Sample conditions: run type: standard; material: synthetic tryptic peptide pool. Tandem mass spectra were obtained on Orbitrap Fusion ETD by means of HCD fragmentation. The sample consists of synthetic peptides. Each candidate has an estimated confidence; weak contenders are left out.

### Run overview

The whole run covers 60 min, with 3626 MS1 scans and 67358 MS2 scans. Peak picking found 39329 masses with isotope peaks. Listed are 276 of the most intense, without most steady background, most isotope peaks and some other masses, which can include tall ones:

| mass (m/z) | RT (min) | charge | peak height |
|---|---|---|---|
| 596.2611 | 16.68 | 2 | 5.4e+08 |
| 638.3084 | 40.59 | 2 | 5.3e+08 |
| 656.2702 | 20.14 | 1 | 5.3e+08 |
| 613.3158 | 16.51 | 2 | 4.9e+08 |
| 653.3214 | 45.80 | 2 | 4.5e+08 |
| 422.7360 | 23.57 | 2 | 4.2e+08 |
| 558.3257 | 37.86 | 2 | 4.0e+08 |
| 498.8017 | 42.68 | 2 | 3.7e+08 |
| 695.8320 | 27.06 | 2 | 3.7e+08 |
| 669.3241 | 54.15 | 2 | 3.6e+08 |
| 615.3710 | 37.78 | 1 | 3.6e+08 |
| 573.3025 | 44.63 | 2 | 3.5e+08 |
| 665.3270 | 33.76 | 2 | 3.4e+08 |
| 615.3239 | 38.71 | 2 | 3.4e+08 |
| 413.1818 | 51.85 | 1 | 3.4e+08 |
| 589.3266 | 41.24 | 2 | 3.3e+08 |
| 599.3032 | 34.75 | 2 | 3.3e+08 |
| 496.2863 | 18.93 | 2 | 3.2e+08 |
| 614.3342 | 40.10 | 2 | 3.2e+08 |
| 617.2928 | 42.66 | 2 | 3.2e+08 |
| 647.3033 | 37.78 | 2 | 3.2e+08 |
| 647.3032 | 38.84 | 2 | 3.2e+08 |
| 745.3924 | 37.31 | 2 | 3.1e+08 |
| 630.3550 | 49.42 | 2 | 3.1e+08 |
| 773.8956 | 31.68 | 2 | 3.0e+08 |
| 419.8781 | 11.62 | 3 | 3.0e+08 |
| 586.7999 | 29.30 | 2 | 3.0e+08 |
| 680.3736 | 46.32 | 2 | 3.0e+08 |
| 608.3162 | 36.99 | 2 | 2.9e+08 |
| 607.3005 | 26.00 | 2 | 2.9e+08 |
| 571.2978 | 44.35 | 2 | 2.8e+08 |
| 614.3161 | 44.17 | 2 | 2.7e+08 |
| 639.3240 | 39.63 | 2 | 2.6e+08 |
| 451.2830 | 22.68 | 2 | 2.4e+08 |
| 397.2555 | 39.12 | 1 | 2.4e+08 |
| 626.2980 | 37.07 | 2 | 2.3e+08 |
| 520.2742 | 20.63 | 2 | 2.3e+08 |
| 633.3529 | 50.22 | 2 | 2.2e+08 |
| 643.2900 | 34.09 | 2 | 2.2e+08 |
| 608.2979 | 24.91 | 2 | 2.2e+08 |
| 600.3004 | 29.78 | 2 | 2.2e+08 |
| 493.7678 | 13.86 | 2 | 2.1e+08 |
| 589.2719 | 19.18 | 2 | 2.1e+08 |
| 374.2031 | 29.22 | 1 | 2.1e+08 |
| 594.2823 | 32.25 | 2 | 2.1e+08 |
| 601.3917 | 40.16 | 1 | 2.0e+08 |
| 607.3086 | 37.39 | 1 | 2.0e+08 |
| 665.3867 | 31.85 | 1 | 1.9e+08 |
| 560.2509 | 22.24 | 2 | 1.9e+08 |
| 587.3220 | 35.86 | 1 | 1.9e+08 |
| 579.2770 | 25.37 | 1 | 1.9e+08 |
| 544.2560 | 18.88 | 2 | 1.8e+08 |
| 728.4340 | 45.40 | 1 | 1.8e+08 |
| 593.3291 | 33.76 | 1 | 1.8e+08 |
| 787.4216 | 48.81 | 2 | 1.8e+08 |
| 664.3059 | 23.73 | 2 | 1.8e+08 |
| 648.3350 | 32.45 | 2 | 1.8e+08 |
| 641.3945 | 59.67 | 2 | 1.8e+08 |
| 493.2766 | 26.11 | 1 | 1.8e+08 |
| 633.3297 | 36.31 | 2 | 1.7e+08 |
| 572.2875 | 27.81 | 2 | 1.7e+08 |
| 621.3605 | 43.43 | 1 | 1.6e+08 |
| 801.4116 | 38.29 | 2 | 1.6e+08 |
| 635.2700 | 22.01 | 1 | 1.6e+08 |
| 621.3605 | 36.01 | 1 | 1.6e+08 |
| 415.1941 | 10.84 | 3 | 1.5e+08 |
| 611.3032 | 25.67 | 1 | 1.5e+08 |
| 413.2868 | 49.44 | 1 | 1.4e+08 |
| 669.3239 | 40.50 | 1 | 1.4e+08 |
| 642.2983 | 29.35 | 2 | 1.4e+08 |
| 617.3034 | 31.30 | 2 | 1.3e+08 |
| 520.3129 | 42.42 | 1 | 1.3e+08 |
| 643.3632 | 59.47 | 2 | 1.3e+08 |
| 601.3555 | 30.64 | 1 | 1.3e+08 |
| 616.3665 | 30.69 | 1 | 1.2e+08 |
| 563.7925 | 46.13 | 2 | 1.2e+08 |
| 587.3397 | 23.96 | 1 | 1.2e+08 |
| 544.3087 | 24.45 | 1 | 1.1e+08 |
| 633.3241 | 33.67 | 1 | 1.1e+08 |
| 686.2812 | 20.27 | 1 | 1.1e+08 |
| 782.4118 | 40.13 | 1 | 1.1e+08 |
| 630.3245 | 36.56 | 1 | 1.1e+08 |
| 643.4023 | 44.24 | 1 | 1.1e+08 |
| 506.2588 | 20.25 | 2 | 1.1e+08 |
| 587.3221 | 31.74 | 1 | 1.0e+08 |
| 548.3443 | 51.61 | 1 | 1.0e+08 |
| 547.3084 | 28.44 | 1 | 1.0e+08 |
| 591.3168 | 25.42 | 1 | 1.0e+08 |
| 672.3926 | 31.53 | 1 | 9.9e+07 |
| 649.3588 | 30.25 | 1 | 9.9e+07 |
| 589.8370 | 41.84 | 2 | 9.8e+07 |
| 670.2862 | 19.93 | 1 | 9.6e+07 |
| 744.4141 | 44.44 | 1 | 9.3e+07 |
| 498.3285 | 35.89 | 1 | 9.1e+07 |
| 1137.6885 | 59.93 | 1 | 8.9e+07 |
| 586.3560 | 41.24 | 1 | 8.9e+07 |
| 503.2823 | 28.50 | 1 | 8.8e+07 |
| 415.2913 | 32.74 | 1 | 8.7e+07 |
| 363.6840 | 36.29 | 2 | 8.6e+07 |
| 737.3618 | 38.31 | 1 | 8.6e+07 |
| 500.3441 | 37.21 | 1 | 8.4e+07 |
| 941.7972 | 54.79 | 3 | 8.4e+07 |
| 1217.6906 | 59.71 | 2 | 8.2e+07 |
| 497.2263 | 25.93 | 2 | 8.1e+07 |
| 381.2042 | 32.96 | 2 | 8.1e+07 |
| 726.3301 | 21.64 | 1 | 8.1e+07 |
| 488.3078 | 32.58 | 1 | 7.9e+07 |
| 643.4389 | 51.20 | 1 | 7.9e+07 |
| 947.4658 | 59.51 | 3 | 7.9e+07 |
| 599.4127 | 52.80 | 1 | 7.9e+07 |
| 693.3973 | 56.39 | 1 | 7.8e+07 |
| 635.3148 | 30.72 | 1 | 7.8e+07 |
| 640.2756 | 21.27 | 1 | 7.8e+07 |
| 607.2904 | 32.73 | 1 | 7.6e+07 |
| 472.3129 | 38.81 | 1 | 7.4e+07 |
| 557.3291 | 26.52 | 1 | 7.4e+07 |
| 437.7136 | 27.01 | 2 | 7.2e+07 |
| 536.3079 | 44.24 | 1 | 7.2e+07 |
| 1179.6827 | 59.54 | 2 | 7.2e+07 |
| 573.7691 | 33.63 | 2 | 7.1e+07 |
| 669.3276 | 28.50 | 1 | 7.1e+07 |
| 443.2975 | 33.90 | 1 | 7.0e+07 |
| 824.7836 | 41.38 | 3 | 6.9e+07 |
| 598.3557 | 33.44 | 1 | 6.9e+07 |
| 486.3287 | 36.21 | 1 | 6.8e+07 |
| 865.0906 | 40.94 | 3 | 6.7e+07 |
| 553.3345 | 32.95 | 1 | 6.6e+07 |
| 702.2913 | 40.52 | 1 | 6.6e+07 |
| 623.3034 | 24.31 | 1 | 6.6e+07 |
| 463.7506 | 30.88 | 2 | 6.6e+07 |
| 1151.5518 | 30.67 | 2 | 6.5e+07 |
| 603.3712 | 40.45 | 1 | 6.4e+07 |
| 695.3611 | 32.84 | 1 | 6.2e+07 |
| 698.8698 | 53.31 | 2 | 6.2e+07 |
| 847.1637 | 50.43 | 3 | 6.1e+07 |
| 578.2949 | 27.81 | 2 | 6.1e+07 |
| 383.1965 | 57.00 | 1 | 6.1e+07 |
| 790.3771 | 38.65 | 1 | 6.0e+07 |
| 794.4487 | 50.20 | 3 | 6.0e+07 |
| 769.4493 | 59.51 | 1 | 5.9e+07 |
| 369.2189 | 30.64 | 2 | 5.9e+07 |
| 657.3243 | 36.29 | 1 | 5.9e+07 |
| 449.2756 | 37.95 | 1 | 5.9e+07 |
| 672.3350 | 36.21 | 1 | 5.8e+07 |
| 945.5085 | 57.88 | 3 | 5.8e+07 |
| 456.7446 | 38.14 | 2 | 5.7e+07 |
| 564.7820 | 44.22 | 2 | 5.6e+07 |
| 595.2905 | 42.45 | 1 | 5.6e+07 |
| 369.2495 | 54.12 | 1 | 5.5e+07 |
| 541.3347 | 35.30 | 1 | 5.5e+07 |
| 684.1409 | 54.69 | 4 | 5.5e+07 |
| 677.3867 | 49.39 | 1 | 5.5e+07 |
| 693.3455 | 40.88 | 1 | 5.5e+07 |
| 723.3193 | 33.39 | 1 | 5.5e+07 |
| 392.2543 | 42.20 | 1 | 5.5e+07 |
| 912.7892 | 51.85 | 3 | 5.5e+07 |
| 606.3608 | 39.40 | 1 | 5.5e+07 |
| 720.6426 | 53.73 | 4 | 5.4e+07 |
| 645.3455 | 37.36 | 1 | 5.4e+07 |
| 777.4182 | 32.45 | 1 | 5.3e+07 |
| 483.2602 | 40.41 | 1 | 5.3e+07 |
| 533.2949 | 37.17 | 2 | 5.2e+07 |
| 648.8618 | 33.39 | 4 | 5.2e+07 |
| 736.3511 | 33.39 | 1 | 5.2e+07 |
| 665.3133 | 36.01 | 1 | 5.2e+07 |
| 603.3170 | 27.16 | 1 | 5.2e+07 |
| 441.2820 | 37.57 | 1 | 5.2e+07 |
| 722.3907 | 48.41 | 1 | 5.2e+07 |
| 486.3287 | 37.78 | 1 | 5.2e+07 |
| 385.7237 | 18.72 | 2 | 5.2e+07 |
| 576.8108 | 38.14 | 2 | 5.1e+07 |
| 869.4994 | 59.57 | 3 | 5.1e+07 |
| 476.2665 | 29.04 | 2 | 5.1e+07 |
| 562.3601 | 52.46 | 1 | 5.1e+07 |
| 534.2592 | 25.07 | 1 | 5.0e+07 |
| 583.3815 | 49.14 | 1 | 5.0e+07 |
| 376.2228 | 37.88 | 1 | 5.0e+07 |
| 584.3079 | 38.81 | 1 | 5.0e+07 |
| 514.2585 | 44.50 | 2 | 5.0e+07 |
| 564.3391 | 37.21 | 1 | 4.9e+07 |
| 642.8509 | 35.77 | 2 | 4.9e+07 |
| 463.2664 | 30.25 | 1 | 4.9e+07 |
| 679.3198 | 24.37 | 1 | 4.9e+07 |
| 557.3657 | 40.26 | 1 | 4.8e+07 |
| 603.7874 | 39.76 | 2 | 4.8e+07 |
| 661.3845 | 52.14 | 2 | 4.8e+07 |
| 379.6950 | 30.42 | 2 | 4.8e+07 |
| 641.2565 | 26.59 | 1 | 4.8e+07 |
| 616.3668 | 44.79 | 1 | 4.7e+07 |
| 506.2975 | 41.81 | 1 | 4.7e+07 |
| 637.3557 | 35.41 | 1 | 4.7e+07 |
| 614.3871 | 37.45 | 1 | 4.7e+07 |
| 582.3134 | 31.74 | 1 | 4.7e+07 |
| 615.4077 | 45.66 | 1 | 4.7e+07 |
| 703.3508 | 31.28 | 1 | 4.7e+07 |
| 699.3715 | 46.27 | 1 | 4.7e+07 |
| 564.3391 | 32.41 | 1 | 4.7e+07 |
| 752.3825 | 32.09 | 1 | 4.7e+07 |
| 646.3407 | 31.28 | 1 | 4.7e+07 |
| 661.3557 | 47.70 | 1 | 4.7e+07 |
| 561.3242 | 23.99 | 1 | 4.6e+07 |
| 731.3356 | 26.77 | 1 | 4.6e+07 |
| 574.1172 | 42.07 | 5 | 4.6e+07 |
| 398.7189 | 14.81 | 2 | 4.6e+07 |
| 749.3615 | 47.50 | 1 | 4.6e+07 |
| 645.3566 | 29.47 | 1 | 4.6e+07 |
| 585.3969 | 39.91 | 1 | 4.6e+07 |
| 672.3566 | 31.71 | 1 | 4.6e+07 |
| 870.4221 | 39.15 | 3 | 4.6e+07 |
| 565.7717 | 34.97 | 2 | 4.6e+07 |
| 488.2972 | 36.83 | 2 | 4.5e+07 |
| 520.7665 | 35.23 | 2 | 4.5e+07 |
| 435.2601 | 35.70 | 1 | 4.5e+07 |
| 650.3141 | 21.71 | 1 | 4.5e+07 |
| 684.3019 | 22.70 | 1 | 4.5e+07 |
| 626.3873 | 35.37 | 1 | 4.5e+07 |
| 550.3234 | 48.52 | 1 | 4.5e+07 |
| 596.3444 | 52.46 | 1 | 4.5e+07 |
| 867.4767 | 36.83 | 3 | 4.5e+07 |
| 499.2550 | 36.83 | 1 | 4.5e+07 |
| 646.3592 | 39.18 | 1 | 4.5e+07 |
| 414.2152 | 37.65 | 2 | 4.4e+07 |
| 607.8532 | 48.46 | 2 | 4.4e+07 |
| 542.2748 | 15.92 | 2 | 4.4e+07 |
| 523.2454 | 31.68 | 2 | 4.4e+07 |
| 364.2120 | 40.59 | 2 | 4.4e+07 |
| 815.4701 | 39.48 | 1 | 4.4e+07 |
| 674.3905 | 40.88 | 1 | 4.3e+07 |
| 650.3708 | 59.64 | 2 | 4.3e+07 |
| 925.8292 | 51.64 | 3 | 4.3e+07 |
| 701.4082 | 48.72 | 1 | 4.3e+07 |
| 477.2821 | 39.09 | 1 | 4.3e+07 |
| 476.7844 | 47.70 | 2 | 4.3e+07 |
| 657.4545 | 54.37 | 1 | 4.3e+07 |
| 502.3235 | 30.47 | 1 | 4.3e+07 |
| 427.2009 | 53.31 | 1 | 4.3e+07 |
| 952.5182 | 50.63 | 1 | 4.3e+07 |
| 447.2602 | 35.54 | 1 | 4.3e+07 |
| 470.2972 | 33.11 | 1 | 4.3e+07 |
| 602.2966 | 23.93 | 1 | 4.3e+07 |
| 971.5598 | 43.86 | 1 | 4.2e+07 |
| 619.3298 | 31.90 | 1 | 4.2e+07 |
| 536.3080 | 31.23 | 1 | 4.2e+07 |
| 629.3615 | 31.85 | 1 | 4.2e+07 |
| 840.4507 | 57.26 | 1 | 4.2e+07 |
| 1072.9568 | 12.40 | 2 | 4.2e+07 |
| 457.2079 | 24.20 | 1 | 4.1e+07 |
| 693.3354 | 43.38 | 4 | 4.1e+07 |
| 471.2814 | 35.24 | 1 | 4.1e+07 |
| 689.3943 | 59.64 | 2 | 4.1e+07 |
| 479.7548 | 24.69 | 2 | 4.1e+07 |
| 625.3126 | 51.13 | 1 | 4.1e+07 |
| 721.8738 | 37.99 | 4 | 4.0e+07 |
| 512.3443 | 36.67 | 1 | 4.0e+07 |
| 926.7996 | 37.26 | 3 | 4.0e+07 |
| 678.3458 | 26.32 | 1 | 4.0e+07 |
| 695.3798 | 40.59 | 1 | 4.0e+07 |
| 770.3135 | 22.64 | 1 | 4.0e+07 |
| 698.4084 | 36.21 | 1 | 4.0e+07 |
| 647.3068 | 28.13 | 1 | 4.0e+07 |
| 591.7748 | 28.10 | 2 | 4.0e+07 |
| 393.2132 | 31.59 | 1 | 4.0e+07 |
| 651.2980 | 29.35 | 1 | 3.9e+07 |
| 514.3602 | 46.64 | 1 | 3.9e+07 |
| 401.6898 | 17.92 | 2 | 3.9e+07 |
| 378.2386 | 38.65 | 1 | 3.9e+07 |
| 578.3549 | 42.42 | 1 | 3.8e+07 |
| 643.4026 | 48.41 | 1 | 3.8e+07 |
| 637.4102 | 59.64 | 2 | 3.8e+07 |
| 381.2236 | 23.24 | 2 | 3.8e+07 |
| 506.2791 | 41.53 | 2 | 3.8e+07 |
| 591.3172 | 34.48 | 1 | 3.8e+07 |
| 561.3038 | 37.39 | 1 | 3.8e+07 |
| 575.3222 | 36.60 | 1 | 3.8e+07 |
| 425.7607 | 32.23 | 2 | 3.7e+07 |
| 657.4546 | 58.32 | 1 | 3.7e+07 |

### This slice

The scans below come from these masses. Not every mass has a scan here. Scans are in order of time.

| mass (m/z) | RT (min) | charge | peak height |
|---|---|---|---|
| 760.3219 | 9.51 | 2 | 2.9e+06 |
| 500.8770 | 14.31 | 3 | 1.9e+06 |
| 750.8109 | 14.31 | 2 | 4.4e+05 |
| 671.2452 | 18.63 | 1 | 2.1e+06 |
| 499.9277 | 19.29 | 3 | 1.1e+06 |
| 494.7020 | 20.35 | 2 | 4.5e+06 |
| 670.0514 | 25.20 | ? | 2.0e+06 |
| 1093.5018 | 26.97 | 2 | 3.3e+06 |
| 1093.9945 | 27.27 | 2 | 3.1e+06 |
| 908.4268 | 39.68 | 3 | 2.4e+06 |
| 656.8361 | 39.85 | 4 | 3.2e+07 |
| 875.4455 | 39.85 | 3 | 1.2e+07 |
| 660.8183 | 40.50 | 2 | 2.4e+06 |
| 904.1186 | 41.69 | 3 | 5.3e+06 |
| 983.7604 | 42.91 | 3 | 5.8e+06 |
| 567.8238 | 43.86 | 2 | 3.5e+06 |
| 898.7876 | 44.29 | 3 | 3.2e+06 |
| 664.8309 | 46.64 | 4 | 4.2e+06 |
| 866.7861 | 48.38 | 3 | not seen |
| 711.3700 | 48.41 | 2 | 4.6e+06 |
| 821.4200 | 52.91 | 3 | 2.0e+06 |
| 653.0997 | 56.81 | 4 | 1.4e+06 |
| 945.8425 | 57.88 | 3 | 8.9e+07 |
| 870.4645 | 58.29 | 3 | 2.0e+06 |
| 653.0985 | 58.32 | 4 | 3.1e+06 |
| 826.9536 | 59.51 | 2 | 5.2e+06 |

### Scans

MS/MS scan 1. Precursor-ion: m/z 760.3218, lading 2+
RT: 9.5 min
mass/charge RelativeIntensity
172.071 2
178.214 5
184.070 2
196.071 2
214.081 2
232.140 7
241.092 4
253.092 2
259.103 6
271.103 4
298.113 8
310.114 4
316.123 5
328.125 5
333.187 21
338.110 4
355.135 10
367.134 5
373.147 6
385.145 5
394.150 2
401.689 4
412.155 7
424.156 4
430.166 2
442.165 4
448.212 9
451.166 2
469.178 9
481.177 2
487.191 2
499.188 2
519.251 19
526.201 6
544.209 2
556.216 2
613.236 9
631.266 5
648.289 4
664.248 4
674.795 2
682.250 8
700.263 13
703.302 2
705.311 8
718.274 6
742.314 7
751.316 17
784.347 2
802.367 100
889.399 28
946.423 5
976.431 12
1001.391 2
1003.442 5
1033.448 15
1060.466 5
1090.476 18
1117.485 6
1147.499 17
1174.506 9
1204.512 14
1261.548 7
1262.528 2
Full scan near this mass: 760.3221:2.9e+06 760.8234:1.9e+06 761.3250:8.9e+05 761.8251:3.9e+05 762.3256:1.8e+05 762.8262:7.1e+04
Peak annotations:
y2 232.140
y3 333.187
y4 448.212
y5 519.251
y6 648.289
y7 705.311
y8 802.367
y9 889.399
y10 976.431
y11 1033.448
y12 1090.476
y13 1147.499
y14 1204.512
y15 1261.548
y16++ 674.795
y17++ 703.302
b3 172.071
b4 259.103
b5 316.123
b6 373.147
b7 430.166
b8 487.191
b9 544.209
b11 718.274
b14 1001.391
y8-H2O 784.347
b4-H2O 241.092
b5-H2O 298.113
b6-H2O 355.135
b7-H2O 412.155
b8-H2O 469.178
b9-H2O 526.201
b10-H2O 613.236
b11-H2O 700.263
p-H2O++ 751.316
Interpretation: GGGSGGGGGSSPGEADTGR
Certainty: 99%

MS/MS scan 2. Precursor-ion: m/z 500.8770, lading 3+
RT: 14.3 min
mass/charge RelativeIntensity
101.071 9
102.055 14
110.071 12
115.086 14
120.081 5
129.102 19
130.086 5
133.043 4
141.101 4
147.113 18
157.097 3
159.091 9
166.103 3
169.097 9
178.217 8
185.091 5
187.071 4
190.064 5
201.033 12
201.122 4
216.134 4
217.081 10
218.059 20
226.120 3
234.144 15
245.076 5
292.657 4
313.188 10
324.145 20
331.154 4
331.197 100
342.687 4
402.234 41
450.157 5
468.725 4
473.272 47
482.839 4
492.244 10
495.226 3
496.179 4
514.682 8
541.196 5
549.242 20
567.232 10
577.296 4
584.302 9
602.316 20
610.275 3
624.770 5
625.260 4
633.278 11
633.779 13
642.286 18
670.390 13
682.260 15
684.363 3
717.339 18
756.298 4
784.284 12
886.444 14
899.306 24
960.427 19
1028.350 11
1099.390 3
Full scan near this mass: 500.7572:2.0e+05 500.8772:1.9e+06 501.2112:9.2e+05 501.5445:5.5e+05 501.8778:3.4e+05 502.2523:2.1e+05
Peak annotations:
y1 147.113
y2 234.144
y3 331.197
y3++ 166.103
y4 402.234
y5 473.272
y6 602.316
y7 717.339
y10 960.427
y11++ 549.242
y12++ 642.286
b2 218.059
b4 541.196
b7 784.284
b8 899.306
b8++ 450.157
b9 1028.350
b9++ 514.682
b10 1099.390
y1-H2O 129.102
y1-NH3 130.086
y2-H2O 216.134
y3-H2O 313.188
y3-H2O++ 157.097
y6-H2O 584.302
y6-H2O++ 292.657
y12-H2O++ 633.278
a2 190.064
a7 756.298
int(AP-CO) 141.101
int(AP) 169.097
int(PS) 185.091
int(GE) 187.071
int(ED-CO) 217.081
int(ED) 245.076
int(WH) 324.145
imm E 102.055
imm H 110.071
imm C(cam) 133.043
imm W 159.091
y12-H2O++ iso1 633.779
Interpretation: GC[+57.0215]WHGGEDEAAPSK
Certainty: 99%

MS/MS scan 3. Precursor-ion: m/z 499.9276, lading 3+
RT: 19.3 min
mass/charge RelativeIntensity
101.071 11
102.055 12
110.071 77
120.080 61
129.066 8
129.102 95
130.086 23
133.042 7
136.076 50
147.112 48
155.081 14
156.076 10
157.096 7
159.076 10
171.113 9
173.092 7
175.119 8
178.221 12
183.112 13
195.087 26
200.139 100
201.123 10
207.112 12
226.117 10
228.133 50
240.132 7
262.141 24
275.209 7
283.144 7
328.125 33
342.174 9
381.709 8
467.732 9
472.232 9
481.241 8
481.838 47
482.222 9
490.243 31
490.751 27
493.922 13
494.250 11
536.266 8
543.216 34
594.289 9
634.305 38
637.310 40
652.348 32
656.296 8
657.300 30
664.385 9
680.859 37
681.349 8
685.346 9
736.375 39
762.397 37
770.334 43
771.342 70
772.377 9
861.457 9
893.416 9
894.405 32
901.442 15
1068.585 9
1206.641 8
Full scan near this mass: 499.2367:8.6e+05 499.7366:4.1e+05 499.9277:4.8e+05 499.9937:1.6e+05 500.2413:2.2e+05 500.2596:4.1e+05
Peak annotations:
y1 147.112
y2 262.141
y6 634.305
y7 762.397
y7++ 381.709
y8 861.457
y11 1206.641
y12++ 652.348
y13++ 680.859
b2 195.087
b5 490.243
b6 637.310
b7 736.375
y1-H2O 129.102
y1-NH3 130.086
b5-H2O 472.232
b9-H2O++ 481.241
p-H2O+++ 493.922
p-NH3+++ 494.250
imm H 110.071
imm F 120.080
Interpretation: HGPPTFVKDSAVDK
Certainty: 99%

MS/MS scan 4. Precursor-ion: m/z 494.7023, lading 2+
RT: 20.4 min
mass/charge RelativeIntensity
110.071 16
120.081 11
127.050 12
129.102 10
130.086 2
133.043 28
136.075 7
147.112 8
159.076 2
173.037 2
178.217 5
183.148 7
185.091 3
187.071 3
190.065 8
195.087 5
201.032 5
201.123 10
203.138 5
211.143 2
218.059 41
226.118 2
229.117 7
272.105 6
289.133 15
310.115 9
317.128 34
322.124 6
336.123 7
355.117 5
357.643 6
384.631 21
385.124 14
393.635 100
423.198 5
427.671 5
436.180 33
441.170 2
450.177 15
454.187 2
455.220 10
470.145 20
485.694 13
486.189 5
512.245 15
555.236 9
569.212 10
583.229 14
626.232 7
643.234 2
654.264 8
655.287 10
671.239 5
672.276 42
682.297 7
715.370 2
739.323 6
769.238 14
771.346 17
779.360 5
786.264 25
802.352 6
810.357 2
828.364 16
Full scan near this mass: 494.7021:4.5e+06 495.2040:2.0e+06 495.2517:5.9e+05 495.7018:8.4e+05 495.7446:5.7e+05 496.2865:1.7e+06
Peak annotations:
y2 203.138
y4 455.220
y5 512.245
y6 672.276
y7 771.346
y8 828.364
b2 218.059
b3 317.128
b6 671.239
b6++ 336.123
b7 786.264
b7++ 393.635
b8++ 450.177
y6-H2O 654.264
y8-H2O 810.357
b7-H2O++ 384.631
b8-H2O++ 441.170
a1 133.043
a2 190.065
a3 289.133
a6 643.234
p-H2O++ 485.694
p-NH3++ 486.189
int(GH) 195.087
int(DL-CO) 201.123
int(DL) 229.117
int(GHD) 310.115
int(C[+57.0215]GH) 355.117
int(GHDL) 423.198
int(VC[+57.0215]GH) 454.187
int(C[+57.0215]GHD) 470.145
imm H 110.071
Interpretation: C[+57.0215]GVC[+57.0215]GHDLA
Certainty: 99%

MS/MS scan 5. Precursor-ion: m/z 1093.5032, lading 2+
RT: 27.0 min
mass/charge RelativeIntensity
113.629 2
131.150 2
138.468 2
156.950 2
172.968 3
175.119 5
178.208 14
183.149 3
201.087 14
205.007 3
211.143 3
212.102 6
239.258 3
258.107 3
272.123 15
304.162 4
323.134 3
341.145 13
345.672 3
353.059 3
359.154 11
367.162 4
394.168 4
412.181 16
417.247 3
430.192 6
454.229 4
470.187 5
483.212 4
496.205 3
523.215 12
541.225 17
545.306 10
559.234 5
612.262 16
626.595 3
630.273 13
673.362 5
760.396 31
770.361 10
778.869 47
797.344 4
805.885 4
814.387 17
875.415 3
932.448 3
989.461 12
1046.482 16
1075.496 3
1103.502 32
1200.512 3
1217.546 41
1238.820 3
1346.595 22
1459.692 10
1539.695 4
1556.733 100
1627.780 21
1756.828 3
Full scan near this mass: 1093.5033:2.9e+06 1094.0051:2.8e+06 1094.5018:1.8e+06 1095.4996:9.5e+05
Peak annotations:
y1 175.119
y2 304.162
y3 417.247
y5 545.306
y7 673.362
y8 760.396
y9 875.415
y10 932.448
y11 989.461
y12 1046.482
y13 1103.502
y14 1217.546
y15 1346.595
y16 1459.692
y17 1556.733
y17++ 778.869
y18 1627.780
y18++ 814.387
y19 1756.828
b2 201.087
b3 258.107
b4 359.154
b5 430.192
b6 559.234
b7 630.273
y14-NH3 1200.512
y17-NH3 1539.695
y17-NH3++ 770.361
y18-NH3++ 805.885
b4-H2O 341.145
b5-H2O 412.181
b6-H2O 541.225
b7-H2O 612.262
int(PL-CO) 183.149
int(PL) 211.143
int(AEA) 272.123
int(PLEN) 454.229
Interpretation: AEGTAEAPLENGGGGDSGAGALER
Certainty: 99%

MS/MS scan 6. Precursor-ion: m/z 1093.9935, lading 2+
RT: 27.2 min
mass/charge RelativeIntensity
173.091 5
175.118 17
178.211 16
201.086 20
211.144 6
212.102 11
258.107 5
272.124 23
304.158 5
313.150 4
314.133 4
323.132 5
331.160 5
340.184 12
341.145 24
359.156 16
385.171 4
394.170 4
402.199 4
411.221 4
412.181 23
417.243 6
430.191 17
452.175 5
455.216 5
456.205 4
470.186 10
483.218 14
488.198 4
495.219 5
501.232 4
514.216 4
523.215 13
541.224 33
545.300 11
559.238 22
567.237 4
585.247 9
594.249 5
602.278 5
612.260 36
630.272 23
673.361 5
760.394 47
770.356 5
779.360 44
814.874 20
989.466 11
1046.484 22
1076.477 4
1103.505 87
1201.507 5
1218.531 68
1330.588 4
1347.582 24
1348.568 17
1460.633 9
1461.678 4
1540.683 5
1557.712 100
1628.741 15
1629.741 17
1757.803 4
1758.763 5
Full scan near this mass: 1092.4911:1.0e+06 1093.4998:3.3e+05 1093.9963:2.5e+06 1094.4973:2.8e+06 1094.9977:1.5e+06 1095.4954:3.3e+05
Relative to scan 5, the neutral mass is about 0.98 Da heavier. Shared peaks include that scan's y2, y3, y5, y7, y8, y11, y12 and y13. Moved by the same mass, divided by the ion's charge: that scan's y14 to 1218.531, y15 to 1347.582, y17 to 1557.712, y17++ to 779.360, y18 to 1628.741.
Peak annotations:
y1 175.118
y2 304.158
y3 417.243
y5 545.300
y7 673.361
y8 760.394
y11 989.466
y12 1046.484
y13 1103.505
y14 1218.531
y15 1347.582
y16 1460.633
y17 1557.712
y17++ 779.360
y18 1628.741
y18++ 814.874
y19 1757.803
b2 201.086
b3 258.107
b4 359.156
b5 430.191
b6 559.238
b7 630.272
y14-NH3 1201.507
y17-NH3 1540.683
y17-H2O++ 770.356
b4-H2O 341.145
b5-H2O 412.181
b6-H2O 541.224
b7-H2O 612.260
a2 173.091
a4 331.160
a5 402.199
a7 602.278
int(PL) 211.144
int(AEA) 272.124
int(PLE) 340.184
int(EAPL) 411.221
int(PLEN[+0.9840]) 455.216
y15 iso1 1348.568
y18 iso1 1629.741
Interpretation: AEGTAEAPLEN[+0.9840]GGGGDSGAGALER
Certainty: 99%

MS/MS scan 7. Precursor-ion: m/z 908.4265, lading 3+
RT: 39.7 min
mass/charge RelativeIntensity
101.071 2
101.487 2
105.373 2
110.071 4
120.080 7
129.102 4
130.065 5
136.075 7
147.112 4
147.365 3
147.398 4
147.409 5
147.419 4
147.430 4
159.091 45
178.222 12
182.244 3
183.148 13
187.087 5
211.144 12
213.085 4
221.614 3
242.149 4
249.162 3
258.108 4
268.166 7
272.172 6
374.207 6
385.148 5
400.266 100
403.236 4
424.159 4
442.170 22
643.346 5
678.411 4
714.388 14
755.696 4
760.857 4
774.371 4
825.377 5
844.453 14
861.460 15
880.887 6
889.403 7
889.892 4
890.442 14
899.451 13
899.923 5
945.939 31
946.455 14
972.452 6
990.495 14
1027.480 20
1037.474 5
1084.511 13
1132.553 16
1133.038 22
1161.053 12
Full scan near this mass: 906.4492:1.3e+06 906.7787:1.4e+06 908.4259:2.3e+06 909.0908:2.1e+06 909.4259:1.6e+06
Peak annotations:
y1 147.112
y3 400.266
y5 643.346
y6 714.388
y7 861.460
y8 990.495
y13++ 760.857
y14++ 825.377
y15++ 889.403
y16++ 945.939
y17++ 1027.480
y19++ 1132.553
y20++ 1161.053
y20+++ 774.371
b8 946.455
y1-H2O 129.102
y15-NH3++ 880.887
b3-H2O 385.148
b4-H2O 442.170
int(PL-CO) 183.148
int(PL) 211.144
int(DP) 213.085
int(IQ) 242.149
int(QE) 258.108
int(GPL) 268.166
int(PLY) 374.207
imm Q 101.071
imm F 120.080
imm Y 136.075
imm W 159.091
y15++ iso1 889.892
y19++ iso1 1133.038
Interpretation: ESWGPLYIQESGEEQEFAQDPRK
Certainty: 99%

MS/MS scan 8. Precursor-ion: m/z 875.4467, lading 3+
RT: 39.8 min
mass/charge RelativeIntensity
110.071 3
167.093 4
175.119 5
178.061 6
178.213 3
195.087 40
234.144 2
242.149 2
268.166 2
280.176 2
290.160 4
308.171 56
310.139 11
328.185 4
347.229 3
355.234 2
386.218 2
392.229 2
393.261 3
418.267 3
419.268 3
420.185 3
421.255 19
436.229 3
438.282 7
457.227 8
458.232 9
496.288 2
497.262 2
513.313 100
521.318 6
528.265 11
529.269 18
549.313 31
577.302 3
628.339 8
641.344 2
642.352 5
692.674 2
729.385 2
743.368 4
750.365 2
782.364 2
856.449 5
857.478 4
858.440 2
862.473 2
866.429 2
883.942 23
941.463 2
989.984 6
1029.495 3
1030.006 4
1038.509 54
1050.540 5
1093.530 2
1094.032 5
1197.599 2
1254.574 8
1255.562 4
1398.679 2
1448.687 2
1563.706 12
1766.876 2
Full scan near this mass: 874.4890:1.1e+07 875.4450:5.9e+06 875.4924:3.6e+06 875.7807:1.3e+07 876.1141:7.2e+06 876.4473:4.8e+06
Peak annotations:
y1 175.119
y5 513.313
y6 628.339
y7 743.368
y8 856.449
y9++ 497.262
y10 1050.540
y11 1197.599
y13 1398.679
y14++ 750.365
y17 1766.876
y17++ 883.942
y19++ 989.984
y20++ 1038.509
b2 195.087
b3 308.171
b4 421.255
b5 549.313
b8 858.440
y5-NH3 496.288
y20-H2O++ 1029.495
y21-H2O++ 1093.530
y21-NH3++ 1094.032
b3-H2O 290.160
a2 167.093
a3 280.176
a4 393.261
a5 521.318
int(LQ) 242.149
int(PGL) 268.166
int(PPD) 310.139
int(LLQ) 355.234
int(PPDPGL) 577.302
imm H 110.071
y20-H2O++ iso1 1030.006
Interpretation: GHLLQPPDPGLTSNFGHLDDPGLAR
Certainty: 99%

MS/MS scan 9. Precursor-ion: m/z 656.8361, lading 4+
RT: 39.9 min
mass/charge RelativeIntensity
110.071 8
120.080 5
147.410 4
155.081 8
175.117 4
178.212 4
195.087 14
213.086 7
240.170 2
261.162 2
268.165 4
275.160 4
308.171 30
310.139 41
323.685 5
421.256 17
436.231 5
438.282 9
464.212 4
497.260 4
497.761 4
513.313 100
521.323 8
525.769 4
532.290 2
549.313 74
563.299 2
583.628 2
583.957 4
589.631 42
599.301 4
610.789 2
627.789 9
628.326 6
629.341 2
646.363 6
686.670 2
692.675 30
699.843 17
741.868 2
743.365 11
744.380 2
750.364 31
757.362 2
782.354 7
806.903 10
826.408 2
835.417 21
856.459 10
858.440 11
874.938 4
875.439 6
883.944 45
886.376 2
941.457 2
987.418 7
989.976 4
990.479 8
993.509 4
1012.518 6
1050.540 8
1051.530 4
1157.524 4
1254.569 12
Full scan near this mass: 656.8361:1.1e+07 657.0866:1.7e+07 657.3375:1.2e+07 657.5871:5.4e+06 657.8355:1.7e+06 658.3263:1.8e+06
The same neutral mass as scan 8, in a different charge state and at about the same time. The peaks in common include that scan's y5, y7, y8, y9++, y10, y14++, y17++ and y19++.
Peak annotations:
y1 175.117
y5 513.313
y7 743.365
y8 856.459
y9 993.509
y9++ 497.260
y10 1050.540
y10++ 525.769
y11++ 599.301
y13++ 699.843
y14++ 750.364
y15++ 806.903
y16++ 835.417
y17++ 883.944
y17+++ 589.631
y19++ 989.976
y20+++ 692.675
b2 195.087
b3 308.171
b4 421.256
b5 549.313
b5++ 275.160
b6 646.363
b6++ 323.685
b8 858.440
b10 1012.518
b11++ 563.299
y16-H2O++ 826.408
y17-H2O++ 874.938
y17-NH3++ 875.439
b5-NH3 532.290
b6-NH3 629.341
b10-H2O++ 497.761
b19-NH3++ 990.479
a5 521.323
int(PG) 155.081
int(PD) 213.086
int(PGL) 268.165
int(PPD) 310.139
int(PPDPG) 464.212
imm H 110.071
imm F 120.080
y7 iso1 744.380
y10 iso1 1051.530
Interpretation: GHLLQPPDPGLTSNFGHLDDPGLAR
Certainty: 99%

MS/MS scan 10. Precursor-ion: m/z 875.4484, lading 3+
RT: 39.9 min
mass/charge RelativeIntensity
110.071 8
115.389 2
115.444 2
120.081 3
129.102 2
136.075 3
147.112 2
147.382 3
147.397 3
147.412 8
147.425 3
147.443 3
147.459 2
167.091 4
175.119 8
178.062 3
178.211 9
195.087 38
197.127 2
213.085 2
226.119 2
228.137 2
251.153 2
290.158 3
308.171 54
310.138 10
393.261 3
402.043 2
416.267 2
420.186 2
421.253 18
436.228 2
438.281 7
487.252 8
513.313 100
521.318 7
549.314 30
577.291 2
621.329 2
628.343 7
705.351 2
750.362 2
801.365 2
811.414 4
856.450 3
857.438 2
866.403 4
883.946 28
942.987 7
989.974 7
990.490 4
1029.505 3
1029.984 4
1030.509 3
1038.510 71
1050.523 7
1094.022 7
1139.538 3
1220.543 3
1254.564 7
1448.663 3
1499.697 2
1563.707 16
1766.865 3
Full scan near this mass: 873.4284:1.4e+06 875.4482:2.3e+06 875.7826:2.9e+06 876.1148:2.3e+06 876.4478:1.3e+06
The same precursor as scan 8 and at about the same time. Recurring here: that scan's y6, y8, y10, y14++, y17, y17++, y19++ and y20++.
Peak annotations:
y1 175.119
y4 416.267
y5 513.313
y6 628.343
y8 856.450
y10 1050.523
y14 1499.697
y14++ 750.362
y17 1766.865
y17++ 883.946
y19++ 989.974
y20++ 1038.510
b2 195.087
b3 308.171
b4 421.253
b5 549.314
y20-H2O++ 1029.505
y20-NH3++ 1029.984
y21-NH3++ 1094.022
b3-H2O 290.158
b14-H2O++ 705.351
b19-NH3++ 990.490
a2 167.091
a4 393.261
a5 521.318
int(PD) 213.085
int(QP) 226.119
int(HL) 251.153
int(PPD) 310.138
int(PPDPGL) 577.291
imm H 110.071
imm F 120.081
Interpretation: GHLLQPPDPGLTSNFGHLDDPGLAR
Certainty: 99%

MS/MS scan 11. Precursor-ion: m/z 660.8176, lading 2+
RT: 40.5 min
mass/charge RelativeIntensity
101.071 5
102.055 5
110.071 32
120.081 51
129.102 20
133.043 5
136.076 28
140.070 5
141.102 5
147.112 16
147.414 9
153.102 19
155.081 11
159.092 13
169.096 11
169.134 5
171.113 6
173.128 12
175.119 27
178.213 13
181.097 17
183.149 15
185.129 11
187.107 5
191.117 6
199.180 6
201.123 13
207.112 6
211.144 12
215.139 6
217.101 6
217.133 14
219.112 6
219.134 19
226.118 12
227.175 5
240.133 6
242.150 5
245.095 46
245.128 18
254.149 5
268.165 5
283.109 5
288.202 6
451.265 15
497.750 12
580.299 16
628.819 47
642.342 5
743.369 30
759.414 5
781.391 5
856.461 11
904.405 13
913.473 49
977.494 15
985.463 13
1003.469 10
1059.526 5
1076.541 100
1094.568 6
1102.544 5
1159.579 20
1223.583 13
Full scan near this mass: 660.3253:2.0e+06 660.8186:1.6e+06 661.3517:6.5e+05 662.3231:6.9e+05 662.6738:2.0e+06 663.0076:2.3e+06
Peak annotations:
y1 175.119
y2 288.202
y3 451.265
y5 743.369
y6 856.461
y7 913.473
y8 1076.541
y9 1223.583
b2 245.095
y9-CH4SO 1159.579
b2-CH4SO 181.097
a2 217.101
p-CH4SO++ 628.819
imm E 102.055
imm Y 136.076
Interpretation: PM[+15.9949]YGLYEYLR
Certainty: 99%

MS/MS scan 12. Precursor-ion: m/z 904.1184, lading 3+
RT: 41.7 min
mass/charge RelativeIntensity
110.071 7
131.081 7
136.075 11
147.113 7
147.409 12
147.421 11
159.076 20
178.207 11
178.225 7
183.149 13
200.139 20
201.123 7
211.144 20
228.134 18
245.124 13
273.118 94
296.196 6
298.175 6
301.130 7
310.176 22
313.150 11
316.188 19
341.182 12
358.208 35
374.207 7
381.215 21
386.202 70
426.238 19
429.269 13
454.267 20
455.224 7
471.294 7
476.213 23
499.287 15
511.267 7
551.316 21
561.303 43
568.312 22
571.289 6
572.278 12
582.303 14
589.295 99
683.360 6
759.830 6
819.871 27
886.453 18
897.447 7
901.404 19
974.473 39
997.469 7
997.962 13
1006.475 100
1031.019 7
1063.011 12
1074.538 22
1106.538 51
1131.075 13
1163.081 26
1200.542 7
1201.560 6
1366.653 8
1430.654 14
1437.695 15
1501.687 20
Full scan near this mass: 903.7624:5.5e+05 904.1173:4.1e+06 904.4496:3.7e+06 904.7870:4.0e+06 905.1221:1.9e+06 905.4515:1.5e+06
Peak annotations:
y1 147.113
y2 310.176
y3 381.215
y5 551.316
y8 897.447
y11 1200.542
y13 1430.654
y14 1501.687
y15++ 819.871
y16++ 901.404
y18++ 1006.475
y19++ 1063.011
y20++ 1106.538
y21++ 1163.081
b2 159.076
b3 273.118
b4 386.202
b5 499.287
y13-CH4SO 1366.653
y14-CH4SO 1437.695
y18-CH4SO++ 974.473
y18-H2O++ 997.469
y18-NH3++ 997.962
y19-CH4SO++ 1031.019
y20-CH4SO++ 1074.538
y21-CH4SO++ 1131.075
b6-H2O 568.312
a2 131.081
a3 245.124
a4 358.208
a5 471.294
int(IP-CO) 183.149
int(NL-CO) 200.139
int(IS) 201.123
int(IP) 211.144
int(NL) 228.134
int(SIP) 298.175
int(YH) 301.130
int(PIY) 374.207
int(PIYH) 511.267
int(PIYHA) 582.303
int(PIYHAT) 683.360
imm H 110.071
imm Y 136.075
y11 iso1 1201.560
Interpretation: SANLISIPIYHATESSEM[+15.9949]AQGLAYK
Certainty: 99%

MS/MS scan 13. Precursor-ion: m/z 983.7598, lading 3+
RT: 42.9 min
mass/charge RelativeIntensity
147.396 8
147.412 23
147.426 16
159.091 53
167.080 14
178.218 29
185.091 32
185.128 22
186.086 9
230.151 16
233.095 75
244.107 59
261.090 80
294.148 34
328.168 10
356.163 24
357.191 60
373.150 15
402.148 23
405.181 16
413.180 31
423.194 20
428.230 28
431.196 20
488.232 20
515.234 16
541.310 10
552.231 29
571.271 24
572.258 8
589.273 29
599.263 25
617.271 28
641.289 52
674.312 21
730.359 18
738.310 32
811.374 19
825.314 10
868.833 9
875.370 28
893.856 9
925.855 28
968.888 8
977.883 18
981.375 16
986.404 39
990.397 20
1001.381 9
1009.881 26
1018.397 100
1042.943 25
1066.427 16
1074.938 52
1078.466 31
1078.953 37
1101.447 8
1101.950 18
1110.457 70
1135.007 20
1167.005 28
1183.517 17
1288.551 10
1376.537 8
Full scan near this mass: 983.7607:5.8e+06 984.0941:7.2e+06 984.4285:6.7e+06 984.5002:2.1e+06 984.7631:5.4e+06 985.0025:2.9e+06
Peak annotations:
y2 294.148
y3 423.194
y4 552.231
y5 738.310
y6 875.370
y7 990.397
y10 1376.537
y13++ 825.314
y14++ 868.833
y15++ 925.855
y17++ 1018.397
y18++ 1074.938
y19++ 1110.457
y20++ 1167.005
y22++ 1288.551
b2 261.090
b4 431.196
b5 617.271
b6 730.359
y2-CH4SO 230.151
y3-H2O 405.181
y4-CH4SO 488.232
y5-CH4SO 674.312
y6-CH4SO 811.374
y15-CH4SO++ 893.856
y16-NH3++ 981.375
y17-CH4SO++ 986.404
y17-NH3++ 1009.881
y18-CH4SO++ 1042.943
y18-NH3++ 1066.427
y19-CH4SO++ 1078.466
y19-NH3++ 1101.950
y20-CH4SO++ 1135.007
b3-H2O 356.163
b4-H2O 413.180
b5-H2O 599.263
a2 233.095
a5 589.273
int(IA) 185.128
int(GQ) 186.086
int(GW) 244.107
int(IGW) 357.191
int(GWIA) 428.230
imm W 159.091
y19-CH4SO++ iso1 1078.953
Interpretation: EMIGWIALGQNSSGEEEQDHWEEM[+15.9949]K
Certainty: 99%

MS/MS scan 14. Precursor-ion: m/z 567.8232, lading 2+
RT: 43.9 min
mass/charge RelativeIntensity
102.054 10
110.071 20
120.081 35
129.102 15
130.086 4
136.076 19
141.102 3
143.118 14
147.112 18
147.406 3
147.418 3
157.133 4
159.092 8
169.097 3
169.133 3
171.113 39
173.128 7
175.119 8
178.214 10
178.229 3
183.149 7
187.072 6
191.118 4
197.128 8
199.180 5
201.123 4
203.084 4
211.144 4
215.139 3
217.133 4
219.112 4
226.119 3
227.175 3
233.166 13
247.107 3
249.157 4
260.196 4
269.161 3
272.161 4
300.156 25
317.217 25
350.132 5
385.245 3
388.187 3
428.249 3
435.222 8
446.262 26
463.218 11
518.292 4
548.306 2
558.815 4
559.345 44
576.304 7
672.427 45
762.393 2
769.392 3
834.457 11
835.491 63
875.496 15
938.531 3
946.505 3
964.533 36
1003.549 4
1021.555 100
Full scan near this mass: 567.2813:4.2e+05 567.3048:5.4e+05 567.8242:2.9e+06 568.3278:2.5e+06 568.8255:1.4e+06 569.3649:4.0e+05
Peak annotations:
y3 446.262
y4 559.345
y5 672.427
y6 835.491
b3 463.218
b4 576.304
b6 875.496
b7 1003.549
a3 435.222
p-H2O++ 558.815
imm Y 136.076
imm W 159.092
Interpretation: WIYLLWQI
Certainty: 65%
Runners-up: GLEYIVRVW, probability 5%

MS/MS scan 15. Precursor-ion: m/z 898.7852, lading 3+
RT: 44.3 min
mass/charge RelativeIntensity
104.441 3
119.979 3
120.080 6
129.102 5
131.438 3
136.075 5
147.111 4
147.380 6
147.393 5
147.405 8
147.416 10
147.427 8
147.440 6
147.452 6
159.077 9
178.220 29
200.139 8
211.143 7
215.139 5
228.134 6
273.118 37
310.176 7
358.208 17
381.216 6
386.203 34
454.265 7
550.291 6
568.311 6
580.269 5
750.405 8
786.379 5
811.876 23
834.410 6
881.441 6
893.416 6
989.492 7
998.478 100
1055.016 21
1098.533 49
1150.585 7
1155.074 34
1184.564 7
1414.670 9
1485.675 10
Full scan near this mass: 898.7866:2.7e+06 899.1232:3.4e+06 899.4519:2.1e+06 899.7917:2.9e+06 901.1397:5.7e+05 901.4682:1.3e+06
Relative to scan 12, the neutral mass is about 16.00 Da lighter. The peaks in common include scan 12's b2, b3, b4, y1, y2 and y3. Moved by the same mass, divided by the ion's charge: that scan's y8 to 881.441, y11 to 1184.564, y13 to 1414.670, y14 to 1485.675, y15++ to 811.876.
Peak annotations:
y1 147.111
y2 310.176
y3 381.216
y7 750.405
y8 881.441
y11 1184.564
y13 1414.670
y14 1485.675
y15++ 811.876
y16++ 893.416
y18++ 998.478
y19++ 1055.016
y20++ 1098.533
y21++ 1155.074
b2 159.077
b3 273.118
b4 386.203
y1-H2O 129.102
y18-H2O++ 989.492
b6-H2O 568.311
b16-NH3++ 834.410
a4 358.208
int(NL-CO) 200.139
int(IP) 211.143
int(NL) 228.134
imm Y 136.075
Interpretation: SANLISIPIYHATESSEMAQGLAYK
Certainty: 99%

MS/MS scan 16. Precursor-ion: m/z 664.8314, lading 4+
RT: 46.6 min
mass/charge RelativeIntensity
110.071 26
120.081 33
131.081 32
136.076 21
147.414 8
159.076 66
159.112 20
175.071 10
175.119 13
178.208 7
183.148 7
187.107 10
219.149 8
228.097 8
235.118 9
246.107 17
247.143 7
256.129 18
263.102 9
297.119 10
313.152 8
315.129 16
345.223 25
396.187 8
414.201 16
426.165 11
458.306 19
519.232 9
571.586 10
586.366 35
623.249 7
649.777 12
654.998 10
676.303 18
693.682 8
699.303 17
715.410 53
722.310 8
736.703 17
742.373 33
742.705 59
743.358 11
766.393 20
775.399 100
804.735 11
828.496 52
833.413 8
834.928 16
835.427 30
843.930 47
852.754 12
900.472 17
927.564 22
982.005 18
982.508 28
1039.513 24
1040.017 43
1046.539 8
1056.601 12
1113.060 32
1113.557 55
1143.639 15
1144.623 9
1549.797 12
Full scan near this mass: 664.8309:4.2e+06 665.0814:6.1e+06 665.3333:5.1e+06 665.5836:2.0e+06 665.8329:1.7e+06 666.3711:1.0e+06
Peak annotations:
y1 175.119
y3 345.223
y4 458.306
y5 586.366
y6 715.410
y7 828.496
y8 927.564
y9 1056.601
y10 1143.639
y14 1549.797
y14++ 775.399
y15++ 843.930
y16++ 900.472
y17++ 982.005
y17+++ 654.998
y18++ 1039.513
y19++ 1113.060
y19+++ 742.373
y22+++ 833.413
b2 159.076
b3 246.107
y14-H2O++ 766.393
y15-H2O++ 834.928
y15-NH3++ 835.427
b3-H2O 228.097
b4-H2O 315.129
b5-H2O 414.201
b7-H2O 676.303
a2 131.081
int(SV-CO) 159.112
int(SS) 175.071
int(SV) 187.107
int(VF-CO) 219.149
int(HP) 235.118
int(VF) 247.143
int(FD) 263.102
int(FDY) 426.165
int(PGDHSE) 623.249
imm H 110.071
imm F 120.081
imm Y 136.076
y19+++ iso1 742.705
y17++ iso1 982.508
y18++ iso1 1040.017
y19++ iso1 1113.557
y10 iso1 1144.623
Interpretation: TGSSVFDYIHPGDHSEVLEQLGLR
Certainty: 99%

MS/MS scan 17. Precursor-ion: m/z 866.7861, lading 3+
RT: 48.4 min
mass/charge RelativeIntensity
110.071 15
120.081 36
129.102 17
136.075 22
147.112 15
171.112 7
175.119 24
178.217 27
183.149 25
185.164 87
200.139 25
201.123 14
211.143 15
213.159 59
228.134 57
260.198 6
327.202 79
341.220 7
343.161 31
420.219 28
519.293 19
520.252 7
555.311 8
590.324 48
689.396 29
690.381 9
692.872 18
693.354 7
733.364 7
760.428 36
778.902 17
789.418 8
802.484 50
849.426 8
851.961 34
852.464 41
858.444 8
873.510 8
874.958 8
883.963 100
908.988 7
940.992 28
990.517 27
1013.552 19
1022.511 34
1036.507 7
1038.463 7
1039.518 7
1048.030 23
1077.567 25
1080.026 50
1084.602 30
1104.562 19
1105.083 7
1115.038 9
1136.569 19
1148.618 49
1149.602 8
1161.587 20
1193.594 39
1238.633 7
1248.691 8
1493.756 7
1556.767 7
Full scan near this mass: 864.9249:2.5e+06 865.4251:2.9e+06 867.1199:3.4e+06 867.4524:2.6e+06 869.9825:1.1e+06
Peak annotations:
y1 175.119
y4 420.219
y5 519.293
y6 590.324
y7 689.396
y8 760.428
y9 873.510
y11 1077.567
y12 1148.618
y14++ 692.872
y16 1556.767
y16++ 778.902
y18++ 883.963
y19++ 940.992
y20++ 1022.511
y21++ 1080.026
y22++ 1136.569
y23++ 1193.594
b2 213.159
b3 327.202
b5 555.311
y12-CH4SO 1084.602
y18-CH4SO++ 851.961
y18-H2O++ 874.958
y19-CH4SO++ 908.988
y20-CH4SO++ 990.517
y21-CH4SO++ 1048.030
y22-CH4SO++ 1104.562
y23-CH4SO++ 1161.587
a2 185.164
int(LG) 171.112
int(PL-CO) 183.149
int(LN-CO) 200.139
int(PL) 211.143
int(LN) 228.134
int(LNL) 341.220
int(NLD) 343.161
int(PLGDH) 520.252
imm H 110.071
imm Y 136.075
y18-CH4SO++ iso1 852.464
Interpretation: VLNLDYNPLGDHVAGM[+15.9949]LAVAVASSR
Certainty: 99%

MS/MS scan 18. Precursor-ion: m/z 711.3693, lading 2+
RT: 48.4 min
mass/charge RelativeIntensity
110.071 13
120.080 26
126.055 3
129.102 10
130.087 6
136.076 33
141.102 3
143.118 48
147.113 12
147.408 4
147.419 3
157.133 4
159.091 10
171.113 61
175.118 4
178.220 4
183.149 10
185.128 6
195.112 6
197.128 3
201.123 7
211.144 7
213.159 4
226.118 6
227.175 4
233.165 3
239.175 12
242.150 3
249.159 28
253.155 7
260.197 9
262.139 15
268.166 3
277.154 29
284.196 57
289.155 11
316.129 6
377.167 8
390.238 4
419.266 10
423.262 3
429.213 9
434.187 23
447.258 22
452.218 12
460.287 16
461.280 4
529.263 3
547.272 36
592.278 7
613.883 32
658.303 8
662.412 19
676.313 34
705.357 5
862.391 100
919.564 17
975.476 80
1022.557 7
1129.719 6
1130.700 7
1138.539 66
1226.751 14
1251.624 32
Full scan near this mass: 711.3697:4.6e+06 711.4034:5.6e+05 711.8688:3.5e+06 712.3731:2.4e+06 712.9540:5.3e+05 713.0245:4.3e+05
Peak annotations:
y1 147.113
y2 262.139
y3 377.167
y4 434.187
y5 547.272
y6 676.313
y7 862.391
y8 975.476
y9 1138.539
y10 1251.624
b2 171.113
b3 284.196
b4 447.258
y1-H2O 129.102
y1-NH3 130.087
y5-H2O 529.263
y6-H2O 658.303
a2 143.118
a4 419.266
int(VL) 213.159
int(LY-CO) 249.159
int(LY) 277.154
int(WE) 316.129
int(LYI) 390.238
int(IWE) 429.213
int(YIWE) 592.278
imm Y 136.076
imm W 159.091
Interpretation: AVLYIWELGDDK
Certainty: 99%

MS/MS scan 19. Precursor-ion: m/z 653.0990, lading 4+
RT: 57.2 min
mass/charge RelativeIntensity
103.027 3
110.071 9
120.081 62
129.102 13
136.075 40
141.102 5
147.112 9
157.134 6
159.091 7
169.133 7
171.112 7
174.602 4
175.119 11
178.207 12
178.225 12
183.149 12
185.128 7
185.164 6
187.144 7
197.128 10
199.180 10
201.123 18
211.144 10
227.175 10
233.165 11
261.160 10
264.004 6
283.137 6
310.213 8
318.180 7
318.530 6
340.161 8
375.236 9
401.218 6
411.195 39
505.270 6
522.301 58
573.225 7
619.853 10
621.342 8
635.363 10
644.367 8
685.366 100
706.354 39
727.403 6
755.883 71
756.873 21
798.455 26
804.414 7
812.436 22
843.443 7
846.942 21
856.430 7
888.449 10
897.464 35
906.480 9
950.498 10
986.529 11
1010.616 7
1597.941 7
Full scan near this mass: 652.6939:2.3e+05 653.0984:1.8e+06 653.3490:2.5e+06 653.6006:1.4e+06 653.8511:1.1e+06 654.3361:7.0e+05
Peak annotations:
y1 175.119
y3 375.236
y4 522.301
y5 685.366
y6 798.455
y8 986.529
b14++ 706.354
b15++ 755.883
b16++ 812.436
b18++ 906.480
y4-NH3 505.270
b17-H2O++ 846.942
b18-H2O++ 897.464
int(LG) 171.112
int(LS) 201.123
int(FI-CO) 233.165
int(FI) 261.160
imm H 110.071
imm F 120.081
imm Y 136.075
Interpretation: THAPPGDTLVHLGDVLSTLYFISR
Certainty: 90%

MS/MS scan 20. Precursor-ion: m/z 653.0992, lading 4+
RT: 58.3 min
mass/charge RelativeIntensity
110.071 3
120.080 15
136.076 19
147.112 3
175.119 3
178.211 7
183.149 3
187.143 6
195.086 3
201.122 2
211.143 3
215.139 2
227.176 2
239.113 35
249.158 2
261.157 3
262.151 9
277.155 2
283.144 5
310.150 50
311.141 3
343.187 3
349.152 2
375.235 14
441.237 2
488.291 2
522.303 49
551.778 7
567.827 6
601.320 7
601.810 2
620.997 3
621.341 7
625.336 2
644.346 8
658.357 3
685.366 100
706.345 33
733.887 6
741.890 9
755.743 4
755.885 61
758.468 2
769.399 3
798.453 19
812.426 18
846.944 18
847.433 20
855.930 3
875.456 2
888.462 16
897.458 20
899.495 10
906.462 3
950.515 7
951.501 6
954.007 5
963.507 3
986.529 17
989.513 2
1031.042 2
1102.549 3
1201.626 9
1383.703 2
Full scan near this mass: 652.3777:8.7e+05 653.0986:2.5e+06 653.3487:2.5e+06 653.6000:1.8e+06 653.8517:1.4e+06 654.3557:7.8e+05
Same precursor as scan 19. Recurring here: that scan's b16++, b18++, y1, y3, y4, y5, y6 and y8.
Peak annotations:
y1 175.119
y2 262.151
y3 375.235
y4 522.303
y5 685.366
y5++ 343.187
y6 798.453
y7 899.495
y8 986.529
b2 239.113
b3 310.150
b10 989.513
b14++ 706.345
b15++ 755.885
b16++ 812.426
b18++ 906.462
b17-H2O++ 846.944
b18-H2O++ 897.458
b19-H2O++ 954.007
int(TL-CO) 187.143
int(LS) 201.122
int(TL) 215.139
int(LY-CO) 249.158
int(FI) 261.157
int(LY) 277.155
int(YF-CO) 283.144
int(YF) 311.141
imm H 110.071
imm F 120.080
imm Y 136.076
b17-H2O++ iso1 847.433
Interpretation: THAPPGDTLVHLGDVLSTLYFISR
Certainty: 99%

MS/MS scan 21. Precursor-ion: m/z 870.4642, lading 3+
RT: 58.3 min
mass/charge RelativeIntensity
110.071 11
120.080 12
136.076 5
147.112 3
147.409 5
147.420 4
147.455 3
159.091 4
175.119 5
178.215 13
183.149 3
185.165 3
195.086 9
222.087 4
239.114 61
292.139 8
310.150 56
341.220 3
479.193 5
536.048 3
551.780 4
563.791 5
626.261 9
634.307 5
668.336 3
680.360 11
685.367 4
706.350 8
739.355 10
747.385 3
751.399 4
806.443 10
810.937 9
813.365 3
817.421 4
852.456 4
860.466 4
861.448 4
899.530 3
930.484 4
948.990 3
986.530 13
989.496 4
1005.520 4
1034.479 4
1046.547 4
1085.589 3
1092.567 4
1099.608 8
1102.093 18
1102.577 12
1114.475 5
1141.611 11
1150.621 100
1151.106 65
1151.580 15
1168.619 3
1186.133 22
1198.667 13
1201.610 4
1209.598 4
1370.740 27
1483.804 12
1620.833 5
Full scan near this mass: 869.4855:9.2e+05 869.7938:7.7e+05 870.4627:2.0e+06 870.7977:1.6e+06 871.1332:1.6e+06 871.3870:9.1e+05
Same neutral mass as scan 20, at another charge and at about the same time. Shared peaks include scan 20's b2, b3, b10, b14++, y1, y5 and y8.
Peak annotations:
y1 175.119
y5 685.367
y8 986.530
y9 1099.608
y10 1198.667
y12 1370.740
y13 1483.804
y14 1620.833
y14++ 810.937
y15++ 860.466
y20++ 1102.093
y21++ 1150.621
y22++ 1186.133
b2 239.114
b3 310.150
b10 989.496
b11++ 563.791
b14++ 706.350
y5-NH3 668.336
y21-H2O++ 1141.611
b3-H2O 292.139
imm H 110.071
imm F 120.080
imm Y 136.076
y20++ iso1 1102.577
y21++ iso1 1151.106
Interpretation: THAPPGDTLVHLGDVLSTLYFISR
Certainty: 99%

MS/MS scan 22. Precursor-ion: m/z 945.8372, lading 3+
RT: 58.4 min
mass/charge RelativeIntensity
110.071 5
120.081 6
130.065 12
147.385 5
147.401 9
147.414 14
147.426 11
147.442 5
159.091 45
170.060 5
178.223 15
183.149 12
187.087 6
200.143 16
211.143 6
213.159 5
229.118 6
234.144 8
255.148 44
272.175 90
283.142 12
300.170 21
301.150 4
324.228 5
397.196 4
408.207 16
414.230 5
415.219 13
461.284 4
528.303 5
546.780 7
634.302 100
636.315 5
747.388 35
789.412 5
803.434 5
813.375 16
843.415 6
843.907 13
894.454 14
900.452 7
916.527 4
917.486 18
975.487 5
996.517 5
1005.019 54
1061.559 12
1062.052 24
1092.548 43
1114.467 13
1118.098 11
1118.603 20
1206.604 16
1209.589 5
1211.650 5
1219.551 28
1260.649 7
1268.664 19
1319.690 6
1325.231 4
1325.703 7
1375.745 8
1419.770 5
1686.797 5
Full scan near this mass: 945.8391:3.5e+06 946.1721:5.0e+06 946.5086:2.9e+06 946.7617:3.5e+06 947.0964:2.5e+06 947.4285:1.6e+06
Peak annotations:
y2 234.144
y4 408.207
y6 634.302
y7 747.388
y8 894.454
y10 1092.548
y10++ 546.780
y11 1206.604
y12 1319.690
y15 1686.797
y15++ 843.907
y16++ 900.452
y19++ 1062.052
y20++ 1118.603
y22++ 1211.650
y23++ 1268.664
y24++ 1325.231
b2 300.170
y18-H2O++ 996.517
a2 272.175
int(LP-CO) 183.149
int(LP) 211.143
int(VL) 213.159
int(DL) 229.118
int(NSV-H2O) 283.142
int(NSV) 301.150
int(LLP) 324.228
int(LNSV) 414.230
int(PLLH) 461.284
imm H 110.071
imm F 120.081
imm W 159.091
Interpretation: WLNSVLLPLLHN[+0.9840]DLNPTFLPESSSK
Certainty: 65%
Runners-up: WLN[+0.9840]SVLLPLLHNDLNPTFLPESSSK, probability 15%

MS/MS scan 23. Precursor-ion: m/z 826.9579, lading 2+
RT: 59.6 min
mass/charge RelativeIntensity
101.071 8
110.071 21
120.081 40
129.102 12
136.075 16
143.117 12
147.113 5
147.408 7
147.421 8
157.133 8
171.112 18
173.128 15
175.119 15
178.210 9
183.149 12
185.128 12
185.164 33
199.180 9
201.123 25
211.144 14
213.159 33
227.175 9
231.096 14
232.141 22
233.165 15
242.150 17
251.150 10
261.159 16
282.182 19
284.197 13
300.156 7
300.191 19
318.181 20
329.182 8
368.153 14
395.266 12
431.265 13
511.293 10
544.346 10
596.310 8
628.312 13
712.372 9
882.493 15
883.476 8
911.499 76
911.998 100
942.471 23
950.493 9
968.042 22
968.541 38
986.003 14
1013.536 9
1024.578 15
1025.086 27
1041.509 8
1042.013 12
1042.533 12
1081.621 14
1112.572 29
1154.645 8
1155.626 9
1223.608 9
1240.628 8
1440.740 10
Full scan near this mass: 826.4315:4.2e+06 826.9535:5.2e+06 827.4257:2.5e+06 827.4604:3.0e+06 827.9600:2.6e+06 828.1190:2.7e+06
Peak annotations:
y2 231.096
y3 368.153
y5 628.312
y8 942.471
y10 1112.572
y11 1240.628
y13 1440.740
b2 213.159
b3 300.191
y11-NH3 1223.608
b3-H2O 282.182
b4-H2O 395.266
a2 185.164
int(SLQ) 329.182
imm Q 101.071
imm H 110.071
imm F 120.081
Interpretation: VLSLQGLSNILFHPD
Certainty: 99%

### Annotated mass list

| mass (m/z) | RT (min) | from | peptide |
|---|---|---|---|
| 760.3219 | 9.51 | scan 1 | GGGSGGGGGSSPGEADTGR |
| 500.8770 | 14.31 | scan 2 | GC[+57.0215]WHGGEDEAAPSK |
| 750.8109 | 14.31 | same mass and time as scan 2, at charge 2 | GC[+57.0215]WHGGEDEAAPSK |
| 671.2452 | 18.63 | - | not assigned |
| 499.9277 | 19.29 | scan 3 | HGPPTFVKDSAVDK |
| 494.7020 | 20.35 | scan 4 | C[+57.0215]GVC[+57.0215]GHDLA |
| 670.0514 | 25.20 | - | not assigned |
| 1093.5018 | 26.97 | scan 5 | AEGTAEAPLENGGGGDSGAGALER |
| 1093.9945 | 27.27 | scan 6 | AEGTAEAPLEN[+0.9840]GGGGDSGAGALER |
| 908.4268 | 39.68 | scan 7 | ESWGPLYIQESGEEQEFAQDPRK |
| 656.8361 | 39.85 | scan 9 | GHLLQPPDPGLTSNFGHLDDPGLAR |
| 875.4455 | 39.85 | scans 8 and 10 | GHLLQPPDPGLTSNFGHLDDPGLAR |
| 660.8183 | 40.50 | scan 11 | PM[+15.9949]YGLYEYLR |
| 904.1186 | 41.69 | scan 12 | SANLISIPIYHATESSEM[+15.9949]AQGLAYK |
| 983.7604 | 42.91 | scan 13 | EMIGWIALGQNSSGEEEQDHWEEM[+15.9949]K |
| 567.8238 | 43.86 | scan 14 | WIYLLWQI (uncertain) |
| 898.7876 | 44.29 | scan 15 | SANLISIPIYHATESSEMAQGLAYK |
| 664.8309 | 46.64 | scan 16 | TGSSVFDYIHPGDHSEVLEQLGLR |
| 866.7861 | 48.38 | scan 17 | VLNLDYNPLGDHVAGM[+15.9949]LAVAVASSR |
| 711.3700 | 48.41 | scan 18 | AVLYIWELGDDK |
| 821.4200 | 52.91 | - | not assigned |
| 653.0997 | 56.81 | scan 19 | THAPPGDTLVHLGDVLSTLYFISR |
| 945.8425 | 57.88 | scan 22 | WLNSVLLPLLHN[+0.9840]DLNPTFLPESSSK (site uncertain) |
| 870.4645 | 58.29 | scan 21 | THAPPGDTLVHLGDVLSTLYFISR |
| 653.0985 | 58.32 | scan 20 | THAPPGDTLVHLGDVLSTLYFISR |
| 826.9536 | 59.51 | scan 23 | VLSLQGLSNILFHPD |